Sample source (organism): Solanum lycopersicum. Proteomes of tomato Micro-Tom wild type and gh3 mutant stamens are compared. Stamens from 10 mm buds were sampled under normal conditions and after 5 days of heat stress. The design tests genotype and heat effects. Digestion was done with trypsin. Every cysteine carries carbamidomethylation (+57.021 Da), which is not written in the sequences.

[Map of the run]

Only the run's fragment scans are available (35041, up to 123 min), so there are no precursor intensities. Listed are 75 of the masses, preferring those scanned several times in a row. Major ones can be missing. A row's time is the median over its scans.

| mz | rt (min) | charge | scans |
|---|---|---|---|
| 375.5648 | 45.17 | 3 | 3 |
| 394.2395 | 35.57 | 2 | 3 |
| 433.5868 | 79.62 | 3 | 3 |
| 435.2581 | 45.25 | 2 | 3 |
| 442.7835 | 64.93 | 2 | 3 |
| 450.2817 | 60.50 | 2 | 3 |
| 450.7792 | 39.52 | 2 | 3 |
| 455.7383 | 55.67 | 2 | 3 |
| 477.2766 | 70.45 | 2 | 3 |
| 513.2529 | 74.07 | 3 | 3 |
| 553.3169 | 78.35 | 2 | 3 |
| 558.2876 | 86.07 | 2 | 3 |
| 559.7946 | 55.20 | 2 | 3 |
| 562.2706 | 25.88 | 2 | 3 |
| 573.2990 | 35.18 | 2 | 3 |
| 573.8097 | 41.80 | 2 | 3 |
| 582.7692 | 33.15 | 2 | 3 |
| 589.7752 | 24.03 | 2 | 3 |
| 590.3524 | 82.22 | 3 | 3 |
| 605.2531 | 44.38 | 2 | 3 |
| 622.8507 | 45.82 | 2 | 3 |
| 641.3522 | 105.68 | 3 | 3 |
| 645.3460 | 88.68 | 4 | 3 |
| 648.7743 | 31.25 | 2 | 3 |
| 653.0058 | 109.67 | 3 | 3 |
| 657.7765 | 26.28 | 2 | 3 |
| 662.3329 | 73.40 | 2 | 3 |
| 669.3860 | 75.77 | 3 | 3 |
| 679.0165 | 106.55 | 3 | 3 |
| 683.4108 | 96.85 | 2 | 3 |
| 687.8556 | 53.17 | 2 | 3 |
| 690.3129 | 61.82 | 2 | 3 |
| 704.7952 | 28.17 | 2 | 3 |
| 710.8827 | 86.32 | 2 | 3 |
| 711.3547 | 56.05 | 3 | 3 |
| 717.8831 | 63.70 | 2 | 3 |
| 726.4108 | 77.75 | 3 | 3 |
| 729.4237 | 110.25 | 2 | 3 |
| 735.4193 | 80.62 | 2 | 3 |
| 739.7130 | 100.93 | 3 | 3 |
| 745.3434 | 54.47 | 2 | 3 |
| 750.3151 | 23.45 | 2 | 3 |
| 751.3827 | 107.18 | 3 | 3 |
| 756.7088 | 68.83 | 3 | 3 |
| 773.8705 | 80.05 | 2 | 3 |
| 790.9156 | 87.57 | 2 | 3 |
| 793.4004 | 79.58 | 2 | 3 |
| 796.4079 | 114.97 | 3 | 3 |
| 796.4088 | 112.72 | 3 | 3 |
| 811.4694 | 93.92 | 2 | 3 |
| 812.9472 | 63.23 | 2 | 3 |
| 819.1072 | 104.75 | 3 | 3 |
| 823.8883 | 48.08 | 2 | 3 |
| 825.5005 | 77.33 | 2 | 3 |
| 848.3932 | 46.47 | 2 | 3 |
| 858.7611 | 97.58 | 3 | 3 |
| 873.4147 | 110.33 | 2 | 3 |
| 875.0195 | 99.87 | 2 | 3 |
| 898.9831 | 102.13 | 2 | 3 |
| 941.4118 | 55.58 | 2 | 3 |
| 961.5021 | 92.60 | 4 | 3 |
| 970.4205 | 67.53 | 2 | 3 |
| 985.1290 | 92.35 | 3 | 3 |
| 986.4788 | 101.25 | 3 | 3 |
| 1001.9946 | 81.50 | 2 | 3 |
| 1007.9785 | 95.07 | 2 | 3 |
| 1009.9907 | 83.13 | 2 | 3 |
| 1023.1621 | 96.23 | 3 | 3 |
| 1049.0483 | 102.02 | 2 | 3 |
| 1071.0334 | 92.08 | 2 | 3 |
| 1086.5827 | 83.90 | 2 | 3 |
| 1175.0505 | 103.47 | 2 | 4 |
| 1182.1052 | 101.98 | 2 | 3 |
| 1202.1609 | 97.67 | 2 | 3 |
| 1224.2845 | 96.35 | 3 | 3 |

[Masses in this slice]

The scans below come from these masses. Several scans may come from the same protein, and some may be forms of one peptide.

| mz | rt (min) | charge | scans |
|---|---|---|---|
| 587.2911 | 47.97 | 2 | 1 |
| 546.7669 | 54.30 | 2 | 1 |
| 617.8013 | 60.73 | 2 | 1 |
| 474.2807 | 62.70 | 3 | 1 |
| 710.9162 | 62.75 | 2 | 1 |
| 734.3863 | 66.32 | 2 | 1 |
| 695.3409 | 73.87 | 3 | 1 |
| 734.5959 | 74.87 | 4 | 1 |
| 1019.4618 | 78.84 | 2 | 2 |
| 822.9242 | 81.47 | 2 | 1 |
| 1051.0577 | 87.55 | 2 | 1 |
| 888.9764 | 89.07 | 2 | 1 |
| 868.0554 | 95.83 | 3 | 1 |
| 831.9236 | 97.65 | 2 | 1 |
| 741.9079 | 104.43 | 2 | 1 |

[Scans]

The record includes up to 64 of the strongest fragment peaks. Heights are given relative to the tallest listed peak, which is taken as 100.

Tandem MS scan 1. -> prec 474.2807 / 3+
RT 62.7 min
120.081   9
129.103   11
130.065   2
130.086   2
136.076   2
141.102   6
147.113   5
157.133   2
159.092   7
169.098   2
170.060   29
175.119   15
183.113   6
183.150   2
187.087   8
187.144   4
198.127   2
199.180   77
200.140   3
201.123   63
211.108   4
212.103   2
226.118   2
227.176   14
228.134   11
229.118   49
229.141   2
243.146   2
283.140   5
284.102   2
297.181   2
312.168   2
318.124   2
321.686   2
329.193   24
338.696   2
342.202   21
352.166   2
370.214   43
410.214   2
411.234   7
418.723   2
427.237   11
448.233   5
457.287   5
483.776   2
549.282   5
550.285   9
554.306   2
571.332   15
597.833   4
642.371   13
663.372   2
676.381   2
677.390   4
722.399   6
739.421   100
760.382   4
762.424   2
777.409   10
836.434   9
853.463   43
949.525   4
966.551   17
Identified fragments: {"175.119": "y1", "329.193": "y3", "457.287": "y4", "571.332": "y5", "642.371": "y6", "321.686": "y6²⁺", "739.421": "y7", "370.214": "y7²⁺", "853.463": "y8", "427.237": "y8²⁺", "966.551": "y9", "483.776": "y9²⁺", "597.833": "y11²⁺", "227.176": "b2", "342.202": "b3", "312.168": "y3-NH3", "554.306": "y5-NH3", "722.399": "y7-NH3", "836.434": "y8-NH3", "418.723": "y8-NH3²⁺", "949.525": "y9-NH3", "199.180": "a2", "141.102": "internal PA-CO", "169.098": "internal PA", "200.140": "internal LN-CO", "201.123": "internal ID-CO", "212.103": "internal NP", "228.134": "internal LN", "229.118": "internal ID", "243.146": "internal NK", "283.140": "internal NPA", "411.234": "internal PANK"}
Top hit: LIDILNPANKPGR - very high, 99%

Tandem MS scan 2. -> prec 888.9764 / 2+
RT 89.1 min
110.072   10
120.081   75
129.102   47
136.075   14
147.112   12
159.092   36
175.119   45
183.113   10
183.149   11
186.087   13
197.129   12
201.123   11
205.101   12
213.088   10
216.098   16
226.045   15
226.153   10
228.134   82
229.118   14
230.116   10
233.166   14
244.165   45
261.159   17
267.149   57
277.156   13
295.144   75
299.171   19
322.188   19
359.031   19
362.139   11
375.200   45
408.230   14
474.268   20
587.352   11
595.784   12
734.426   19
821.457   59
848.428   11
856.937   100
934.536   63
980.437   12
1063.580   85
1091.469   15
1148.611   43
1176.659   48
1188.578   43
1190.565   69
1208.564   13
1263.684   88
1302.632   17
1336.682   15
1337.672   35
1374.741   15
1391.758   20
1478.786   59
Identified fragments: {"175.119": "y1", "375.200": "y3", "474.268": "y4", "587.352": "y5", "734.426": "y6", "821.457": "y7", "934.536": "y8", "1063.580": "y9", "1176.659": "y10", "1263.684": "y11", "1391.758": "y12", "1478.786": "y13", "228.134": "b2", "299.171": "b3", "183.113": "internal SL-H2O", "186.087": "internal NA", "201.123": "internal SL", "216.098": "internal SQ", "233.166": "internal FI-CO", "261.159": "internal FI", "120.081": "imm(F)"}
Top hit: LNASQSLELSFIVAER - very high, 99%

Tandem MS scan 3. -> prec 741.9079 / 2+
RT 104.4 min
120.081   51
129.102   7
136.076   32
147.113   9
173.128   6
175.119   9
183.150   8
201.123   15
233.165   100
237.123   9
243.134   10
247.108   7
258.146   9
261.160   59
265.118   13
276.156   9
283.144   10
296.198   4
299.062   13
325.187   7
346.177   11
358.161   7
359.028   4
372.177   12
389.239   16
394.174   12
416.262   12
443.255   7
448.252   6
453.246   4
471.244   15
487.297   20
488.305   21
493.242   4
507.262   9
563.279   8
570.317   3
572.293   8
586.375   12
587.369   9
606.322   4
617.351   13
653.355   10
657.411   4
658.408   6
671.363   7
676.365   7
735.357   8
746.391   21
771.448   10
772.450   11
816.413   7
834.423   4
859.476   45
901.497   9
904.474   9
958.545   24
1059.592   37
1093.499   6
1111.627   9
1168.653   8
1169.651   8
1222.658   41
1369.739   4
Identified fragments: {"147.113": "y1", "276.156": "y2", "389.239": "y3", "488.305": "y4", "617.351": "y5", "746.391": "y6", "859.476": "y7", "958.545": "y8", "1059.592": "y9", "1222.658": "y10", "261.160": "b2", "129.102": "y1-H2O", "258.146": "y2-H2O", "676.365": "y11-H2O²⁺", "507.262": "b4-H2O", "606.322": "b5-H2O", "233.165": "a2", "173.128": "internal TV-CO", "201.123": "internal TV", "237.123": "internal YT-CO", "243.134": "internal LE", "247.108": "internal YT-H2O", "265.118": "internal YT", "358.161": "internal EEV", "372.177": "internal LEE", "471.244": "internal VLEE", "120.081": "imm(F)", "136.076": "imm(Y)"}
Top hit: IFYTVLEEVLEK - very high, 99%
Probable co-eluting peptide: KYDVETDIELLDLLDTATR, charge 3, m/z 741.72; its peaks: y1 175.119, y4 448.252, y5 563.279, y8 904.474, b9 1093.499

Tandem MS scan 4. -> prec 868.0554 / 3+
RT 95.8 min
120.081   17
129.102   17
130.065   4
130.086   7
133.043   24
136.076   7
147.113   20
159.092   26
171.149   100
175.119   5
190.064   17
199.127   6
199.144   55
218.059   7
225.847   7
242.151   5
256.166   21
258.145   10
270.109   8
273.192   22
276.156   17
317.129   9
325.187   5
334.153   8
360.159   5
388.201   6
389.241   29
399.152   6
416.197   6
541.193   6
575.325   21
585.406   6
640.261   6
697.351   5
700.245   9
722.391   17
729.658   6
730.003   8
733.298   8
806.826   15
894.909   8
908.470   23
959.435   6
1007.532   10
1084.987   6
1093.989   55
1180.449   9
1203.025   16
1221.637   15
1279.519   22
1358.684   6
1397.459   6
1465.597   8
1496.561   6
Identified fragments: {"147.113": "y1", "276.156": "y2", "389.241": "y3", "575.325": "y4", "722.391": "y5", "908.470": "y6", "1007.532": "y7", "1221.637": "y9", "1358.684": "y10", "894.909": "y14²⁺", "959.435": "y15²⁺", "1093.989": "y18²⁺", "199.144": "b2", "256.166": "b3", "416.197": "b4", "1496.561": "b14", "129.102": "y1-H2O", "130.086": "y1-NH3", "258.145": "y2-H2O", "1084.987": "y18-H2O²⁺", "171.149": "a2", "388.201": "a4", "190.064": "internal GC-CO", "218.059": "internal GC", "270.109": "internal PGD", "317.129": "internal VGC", "334.153": "internal WF", "399.152": "internal PGDE", "120.081": "imm(F)", "133.043": "imm(C(cam))", "159.092": "imm(W)"}
Top hit: VVGCPGDEGEDEHDVVWFWLEK - very high, 99%

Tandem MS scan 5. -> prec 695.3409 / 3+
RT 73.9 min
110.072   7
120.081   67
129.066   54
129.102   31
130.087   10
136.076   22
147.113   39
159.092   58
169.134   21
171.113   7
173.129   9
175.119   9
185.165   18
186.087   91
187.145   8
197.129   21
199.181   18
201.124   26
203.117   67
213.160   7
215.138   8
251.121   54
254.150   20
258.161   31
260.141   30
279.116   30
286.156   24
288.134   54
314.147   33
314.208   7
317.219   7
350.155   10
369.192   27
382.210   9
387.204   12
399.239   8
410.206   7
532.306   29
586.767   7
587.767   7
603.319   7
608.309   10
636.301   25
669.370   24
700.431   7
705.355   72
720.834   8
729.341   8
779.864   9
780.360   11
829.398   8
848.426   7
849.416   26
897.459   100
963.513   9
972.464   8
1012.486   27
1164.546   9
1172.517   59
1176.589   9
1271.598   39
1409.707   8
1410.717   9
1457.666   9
Identified fragments: {"147.113": "y1", "532.306": "y5", "669.370": "y6", "897.459": "y8", "1012.486": "y9", "1172.517": "y10", "586.767": "y10²⁺", "1271.598": "y11", "636.301": "y11²⁺", "1457.666": "y12", "729.341": "y12²⁺", "779.864": "y13²⁺", "829.398": "y14²⁺", "129.066": "b2", "186.087": "b3", "314.147": "b4", "129.102": "y1-H2O", "130.087": "y1-NH3", "720.834": "y12-NH3²⁺", "410.206": "b5-NH3", "173.129": "internal VT-CO", "185.165": "internal IV-CO", "187.145": "internal TI-CO", "197.129": "internal TI-H2O", "201.124": "internal VT", "213.160": "internal IV", "215.138": "internal TI", "258.161": "internal WV-CO", "260.141": "internal TW-CO", "286.156": "internal WV", "288.134": "internal TW", "314.208": "internal IVT", "369.192": "internal VTW-H2O", "387.204": "internal VTW", "110.072": "imm(H)", "159.092": "imm(W)", "780.360": "y13²⁺ 13C"}
Top hit: GAGQIVTWVCDPMHGNTIK - very high, 99%

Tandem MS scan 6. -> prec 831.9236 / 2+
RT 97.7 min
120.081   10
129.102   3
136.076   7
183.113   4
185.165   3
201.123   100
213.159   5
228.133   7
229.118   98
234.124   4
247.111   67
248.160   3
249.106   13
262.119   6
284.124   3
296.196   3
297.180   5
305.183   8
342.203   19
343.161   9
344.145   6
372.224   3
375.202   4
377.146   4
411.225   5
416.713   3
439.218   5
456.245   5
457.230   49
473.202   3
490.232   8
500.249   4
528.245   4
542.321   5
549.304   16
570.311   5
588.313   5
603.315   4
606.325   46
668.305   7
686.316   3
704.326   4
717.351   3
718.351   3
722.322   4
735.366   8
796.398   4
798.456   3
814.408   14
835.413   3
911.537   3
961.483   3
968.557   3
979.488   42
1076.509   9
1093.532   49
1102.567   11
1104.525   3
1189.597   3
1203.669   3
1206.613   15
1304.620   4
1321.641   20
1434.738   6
Identified fragments: {"248.160": "y2", "305.183": "y3", "549.304": "y5", "606.325": "y6", "735.366": "y7", "416.713": "y8²⁺", "979.488": "y9", "1093.532": "y10", "1206.613": "y11", "1321.641": "y12", "1434.738": "y13", "229.118": "b2", "342.203": "b3", "457.230": "b4", "570.311": "b5", "129.102": "y1-H2O", "588.313": "y6-H2O", "717.351": "y7-H2O", "961.483": "y9-H2O", "1076.509": "y10-NH3", "1189.597": "y11-NH3", "1304.620": "y12-NH3", "439.218": "b4-H2O", "201.123": "a2", "542.321": "a5", "228.133": "internal IN", "234.124": "internal NF-CO", "262.119": "internal NF", "284.124": "internal PEG", "343.161": "internal DIN", "375.202": "internal INF", "456.245": "internal LDIN", "490.232": "internal DINF", "528.245": "internal PEGPF", "120.081": "imm(F)"}
Top hit: DILDINFPEGPFGTK - very high, 99%

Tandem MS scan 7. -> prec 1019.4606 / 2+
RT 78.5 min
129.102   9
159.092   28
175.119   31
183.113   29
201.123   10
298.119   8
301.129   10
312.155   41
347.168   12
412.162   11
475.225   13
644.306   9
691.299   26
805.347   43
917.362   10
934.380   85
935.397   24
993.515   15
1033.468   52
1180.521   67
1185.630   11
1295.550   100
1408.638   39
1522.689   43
Identified fragments: {"175.119": "y1", "347.168": "y3", "475.225": "y4", "691.299": "y6", "805.347": "y7", "934.380": "y8", "1033.468": "y9", "1180.521": "y10", "1295.550": "y11", "1408.638": "y12", "1522.689": "y13", "201.123": "b2", "917.362": "y8-NH3", "183.113": "b2-H2O", "312.155": "b3-H2O", "301.129": "internal WN", "159.092": "imm(W)"}
Top hit: VTEWNLDFVENSEQGDR - very high, 99%

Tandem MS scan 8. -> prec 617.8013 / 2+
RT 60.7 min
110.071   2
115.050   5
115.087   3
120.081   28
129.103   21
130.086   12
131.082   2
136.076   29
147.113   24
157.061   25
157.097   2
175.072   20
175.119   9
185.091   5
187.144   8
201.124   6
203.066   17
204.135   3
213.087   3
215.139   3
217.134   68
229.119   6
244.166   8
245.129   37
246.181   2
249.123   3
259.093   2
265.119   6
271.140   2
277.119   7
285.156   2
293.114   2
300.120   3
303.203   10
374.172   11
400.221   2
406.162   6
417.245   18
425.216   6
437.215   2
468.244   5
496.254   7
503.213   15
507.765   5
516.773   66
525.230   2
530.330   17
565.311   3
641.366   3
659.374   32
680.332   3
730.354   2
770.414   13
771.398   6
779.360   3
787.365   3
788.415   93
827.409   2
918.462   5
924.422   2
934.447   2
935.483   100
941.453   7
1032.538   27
Identified fragments: {"147.113": "y1", "246.181": "y2", "303.203": "y3", "417.245": "y4", "530.330": "y5", "659.374": "y6", "788.415": "y7", "935.483": "y8", "468.244": "y8²⁺", "1032.538": "y9", "516.773": "y9²⁺", "203.066": "b2", "300.120": "b3", "129.103": "y1-H2O", "130.086": "y1-NH3", "400.221": "y4-NH3", "641.366": "y6-H2O", "918.462": "y8-NH3", "507.765": "y9-H2O²⁺", "175.072": "a2", "157.097": "internal GV", "185.091": "internal DP-CO", "213.087": "internal DP", "217.134": "internal PF-CO", "245.129": "internal PF", "249.123": "internal FE-CO", "259.093": "internal EE", "271.140": "internal NGV", "277.119": "internal FE", "285.156": "internal ING", "374.172": "internal PFE", "406.162": "internal FEE", "503.213": "internal PFEE", "120.081": "imm(F)"}
Top hit: SDPFEEINGVK - very high, 99%

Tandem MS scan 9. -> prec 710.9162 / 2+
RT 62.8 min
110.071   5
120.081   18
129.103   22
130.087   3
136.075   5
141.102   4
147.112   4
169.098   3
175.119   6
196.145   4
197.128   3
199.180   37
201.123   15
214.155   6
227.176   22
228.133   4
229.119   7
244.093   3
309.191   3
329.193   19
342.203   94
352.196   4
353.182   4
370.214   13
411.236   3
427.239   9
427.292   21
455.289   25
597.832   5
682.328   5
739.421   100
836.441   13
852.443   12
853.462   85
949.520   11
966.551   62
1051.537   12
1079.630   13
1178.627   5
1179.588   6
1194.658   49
Same neutral mass as scan 1, in a different charge state and at about the same time. Shared peaks include scan 1's y1, y3, y7, y7²⁺, y8, y8²⁺, y9 and y11²⁺.
Identified fragments: {"175.119": "y1", "329.193": "y3", "739.421": "y7", "370.214": "y7²⁺", "853.462": "y8", "427.239": "y8²⁺", "966.551": "y9", "1079.630": "y10", "1194.658": "y11", "597.832": "y11²⁺", "227.176": "b2", "342.203": "b3", "455.289": "b4", "836.441": "y8-NH3", "949.520": "y9-NH3", "199.180": "a2", "427.292": "a4", "141.102": "internal PA-CO", "169.098": "internal PA", "201.123": "internal ID-CO", "228.133": "internal LN", "229.119": "internal ID", "411.236": "internal PANK"}
Top hit: LIDILNPANKPGR - very high, 99%

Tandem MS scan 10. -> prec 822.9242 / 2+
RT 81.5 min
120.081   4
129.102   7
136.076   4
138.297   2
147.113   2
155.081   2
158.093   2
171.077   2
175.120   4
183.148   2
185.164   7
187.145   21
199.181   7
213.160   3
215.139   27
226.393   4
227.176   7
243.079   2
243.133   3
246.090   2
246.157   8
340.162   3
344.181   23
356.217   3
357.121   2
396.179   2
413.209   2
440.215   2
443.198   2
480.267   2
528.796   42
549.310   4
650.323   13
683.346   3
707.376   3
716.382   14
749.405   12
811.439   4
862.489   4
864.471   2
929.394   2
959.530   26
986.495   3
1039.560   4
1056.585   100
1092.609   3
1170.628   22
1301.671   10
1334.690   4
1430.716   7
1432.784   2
Identified fragments: {"175.120": "y1", "246.157": "y2", "650.323": "y6", "749.405": "y7", "862.489": "y8", "959.530": "y9", "480.267": "y9²⁺", "1056.585": "y10", "528.796": "y10²⁺", "1170.628": "y11", "1301.671": "y12", "1430.716": "y13", "215.139": "b2", "344.181": "b3", "158.093": "y1-NH3", "1039.560": "y10-NH3", "187.145": "a2", "185.164": "internal LV-CO", "213.160": "internal LV", "243.133": "internal LE", "246.090": "internal MN", "120.081": "imm(F)"}
Top hit: TLEMNPPLVFAGEAR - very high, 99%

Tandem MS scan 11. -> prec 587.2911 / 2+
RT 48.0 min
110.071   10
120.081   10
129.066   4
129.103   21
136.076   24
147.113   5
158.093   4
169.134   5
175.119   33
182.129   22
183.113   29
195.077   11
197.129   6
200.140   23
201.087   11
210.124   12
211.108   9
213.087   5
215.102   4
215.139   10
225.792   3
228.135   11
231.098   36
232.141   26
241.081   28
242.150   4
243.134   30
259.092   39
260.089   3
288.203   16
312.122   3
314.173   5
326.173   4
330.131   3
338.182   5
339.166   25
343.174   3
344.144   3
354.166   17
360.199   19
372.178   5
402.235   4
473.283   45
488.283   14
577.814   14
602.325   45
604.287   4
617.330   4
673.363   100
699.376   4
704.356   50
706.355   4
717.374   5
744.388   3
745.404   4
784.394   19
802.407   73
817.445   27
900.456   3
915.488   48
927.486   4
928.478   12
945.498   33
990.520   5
Identified fragments: {"175.119": "y1", "232.141": "y2", "360.199": "y3", "473.283": "y4", "602.325": "y5", "673.363": "y6", "802.407": "y7", "915.488": "y8", "259.092": "b2", "372.178": "b3", "158.093": "y1-NH3", "343.174": "y3-NH3", "784.394": "y7-H2O", "241.081": "b2-H2O", "354.166": "b3-H2O", "231.098": "a2", "201.087": "internal EA", "215.139": "internal EL-CO", "242.150": "internal LQ", "243.134": "internal EL", "314.173": "internal LEA", "330.131": "internal EAE"}
Top hit: EELEAELQGR - very high, 99%

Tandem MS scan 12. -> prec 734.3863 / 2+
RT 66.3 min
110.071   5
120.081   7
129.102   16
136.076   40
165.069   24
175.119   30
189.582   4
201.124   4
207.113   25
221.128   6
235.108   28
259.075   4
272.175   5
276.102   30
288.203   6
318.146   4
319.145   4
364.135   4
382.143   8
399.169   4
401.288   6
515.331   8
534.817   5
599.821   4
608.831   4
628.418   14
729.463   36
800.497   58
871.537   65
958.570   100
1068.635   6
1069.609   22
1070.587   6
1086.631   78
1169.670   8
Identified fragments: {"175.119": "y1", "288.203": "y2", "401.288": "y3", "515.331": "y4", "628.418": "y5", "729.463": "y6", "800.497": "y7", "871.537": "y8", "958.570": "y9", "1086.631": "y10", "235.108": "b2", "382.143": "b3", "1069.609": "y10-NH3", "534.817": "y10-H2O²⁺", "1169.670": "y11-CH4SO", "318.146": "b3-CH4SO", "364.135": "b3-H2O", "207.113": "a2", "276.102": "internal M(+15.99)Q", "136.076": "imm(Y)"}
Top hit: AYM(+15.99)QSAATLNLLR - very high, 99%

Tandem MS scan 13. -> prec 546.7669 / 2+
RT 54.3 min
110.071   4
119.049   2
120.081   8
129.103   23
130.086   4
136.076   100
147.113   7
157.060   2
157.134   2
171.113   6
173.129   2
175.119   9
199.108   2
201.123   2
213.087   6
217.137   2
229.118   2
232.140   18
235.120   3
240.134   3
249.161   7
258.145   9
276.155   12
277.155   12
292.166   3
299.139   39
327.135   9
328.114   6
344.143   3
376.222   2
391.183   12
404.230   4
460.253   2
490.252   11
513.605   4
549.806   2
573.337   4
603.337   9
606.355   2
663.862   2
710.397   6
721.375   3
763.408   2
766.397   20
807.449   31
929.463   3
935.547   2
Identified fragments: {"147.113": "y1", "276.155": "y2", "391.183": "y3", "490.252": "y4", "603.337": "y5", "766.397": "y6", "929.463": "y7", "327.135": "b2", "129.103": "y1-H2O", "130.086": "y1-NH3", "258.145": "y2-H2O", "299.139": "a2", "249.161": "internal YL-CO", "277.155": "internal YL", "344.143": "internal VDE", "376.222": "internal YLV", "136.076": "imm(Y)"}
Top hit: YYYLVDEK - very high, 99%
Probable co-eluting peptide: TPDDIYKPHLLDGR, charge 3, m/z 547.29; its peaks: y1 175.119, b2 199.108, y2 232.140, y4 460.253, y5 573.337, y6 710.397, y7 807.449, y8 935.547

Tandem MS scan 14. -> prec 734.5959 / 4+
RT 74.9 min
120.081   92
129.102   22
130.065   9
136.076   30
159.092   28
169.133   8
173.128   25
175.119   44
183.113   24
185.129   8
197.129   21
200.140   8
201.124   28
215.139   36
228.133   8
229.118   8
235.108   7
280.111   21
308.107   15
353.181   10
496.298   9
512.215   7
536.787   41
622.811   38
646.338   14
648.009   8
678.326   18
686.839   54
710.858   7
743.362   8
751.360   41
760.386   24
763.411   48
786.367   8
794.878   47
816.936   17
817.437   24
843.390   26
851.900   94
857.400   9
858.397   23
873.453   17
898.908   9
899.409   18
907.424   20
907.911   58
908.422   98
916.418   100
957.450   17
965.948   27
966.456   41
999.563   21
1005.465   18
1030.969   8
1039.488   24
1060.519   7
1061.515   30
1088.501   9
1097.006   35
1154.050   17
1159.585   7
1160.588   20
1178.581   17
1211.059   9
Identified fragments: {"175.119": "y1", "496.298": "y4", "536.787": "y8²⁺", "622.811": "y10²⁺", "686.839": "y11²⁺", "751.360": "y12²⁺", "794.878": "y13²⁺", "851.900": "y14²⁺", "916.418": "y15²⁺", "965.948": "y16²⁺", "1039.488": "y17²⁺", "1097.006": "y18²⁺", "201.124": "b2", "743.362": "b6", "858.397": "b7", "1005.465": "b8", "678.326": "y11-NH3²⁺", "786.367": "y13-NH3²⁺", "843.390": "y14-NH3²⁺", "907.424": "y15-H2O²⁺", "907.911": "y15-NH3²⁺", "957.450": "y16-NH3²⁺", "1030.969": "y17-NH3²⁺", "1088.501": "y18-NH3²⁺", "183.113": "b2-H2O", "173.128": "a2", "185.129": "internal LA", "200.140": "internal NL-CO", "228.133": "internal NL", "229.118": "internal LD", "120.081": "imm(F)", "136.076": "imm(Y)", "159.092": "imm(W)", "966.456": "y16²⁺ 13C"}
Top hit: VTEWNLDFVENSEQGDRYQELAHR - very high, 99%

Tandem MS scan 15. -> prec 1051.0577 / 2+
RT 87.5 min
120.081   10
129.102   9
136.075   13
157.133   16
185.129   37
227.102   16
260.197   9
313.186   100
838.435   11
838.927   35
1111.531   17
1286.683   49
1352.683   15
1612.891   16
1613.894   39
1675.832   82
Identified fragments: {"260.197": "y2", "1286.683": "y11", "1675.832": "y14", "185.129": "b2", "313.186": "b3", "129.102": "y1-H2O", "157.133": "a2", "227.102": "internal PE", "136.075": "imm(Y)"}
Top hit: ALQLPEYPDEKELESVLK - high, 90%

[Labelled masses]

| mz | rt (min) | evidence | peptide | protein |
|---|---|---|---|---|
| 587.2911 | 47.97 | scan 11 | EELEAELQGR | Uncharacterized protein (A0A3Q7J9M4) |
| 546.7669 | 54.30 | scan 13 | YYYLVDEK | Pectin acetylesterase (A0A3Q7JR06) |
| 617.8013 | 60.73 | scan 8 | SDPFEEINGVK | Phospho-2-dehydro-3-deoxyheptonate aldolase 1, chloroplastic (P37215) |
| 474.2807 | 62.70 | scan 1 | LIDILNPANKPGR | Phospho-2-dehydro-3-deoxyheptonate aldolase 1, chloroplastic (P37215) |
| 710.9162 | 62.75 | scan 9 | LIDILNPANKPGR | Phospho-2-dehydro-3-deoxyheptonate aldolase 1, chloroplastic (P37215) |
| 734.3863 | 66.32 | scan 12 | AYM(+15.99)QSAATLNLLR | Phospho-2-dehydro-3-deoxyheptonate aldolase 1, chloroplastic (P37215) |
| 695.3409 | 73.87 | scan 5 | GAGQIVTWVCDPMHGNTIK | Phospho-2-dehydro-3-deoxyheptonate aldolase 1, chloroplastic (P37215) |
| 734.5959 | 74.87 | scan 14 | VTEWNLDFVENSEQGDRYQELAHR | Phospho-2-dehydro-3-deoxyheptonate aldolase 1, chloroplastic (P37215) |
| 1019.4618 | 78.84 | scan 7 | VTEWNLDFVENSEQGDR | Phospho-2-dehydro-3-deoxyheptonate aldolase 1, chloroplastic (P37215) |
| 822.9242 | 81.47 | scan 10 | TLEMNPPLVFAGEAR | Phospho-2-dehydro-3-deoxyheptonate aldolase 1, chloroplastic (P37215) |
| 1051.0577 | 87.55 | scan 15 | ALQLPEYPDEKELESVLK | Phospho-2-dehydro-3-deoxyheptonate aldolase 1, chloroplastic (P37215) |
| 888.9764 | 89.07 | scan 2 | LNASQSLELSFIVAER | Phospho-2-dehydro-3-deoxyheptonate aldolase 1, chloroplastic (P37215) |
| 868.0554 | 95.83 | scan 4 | VVGCPGDEGEDEHDVVWFWLEK | Uncharacterized protein (A0A3Q7J9M4) |
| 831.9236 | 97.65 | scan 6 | DILDINFPEGPFGTK | Uncharacterized protein (A0A3Q7J9M4) |
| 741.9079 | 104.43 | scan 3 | IFYTVLEEVLEK | Pectin acetylesterase (A0A3Q7JR06) |

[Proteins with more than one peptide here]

- Scans 1, 2, 5, 7, 8, 9, 10, 12, 14 and 15: 9 peptides of Phospho-2-dehydro-3-deoxyheptonate aldolase 1, chloroplastic (P37215). These scans cover residues 72-104, 175-185, 214-226, 239-262, 360-372, 397-415 and 485-500 of its 511 residues.
- Scans 3 and 13: 2 peptides of Pectin acetylesterase (LOC101264402, A0A3Q7JR06). These scans cover residues 162-173 and 375-382 of its 400 residues.
- Scans 4, 6 and 11: 3 peptides of Uncharacterized protein (LOC101262088, A0A3Q7J9M4). These scans cover residues 78-102 and 116-137 of its 172 residues.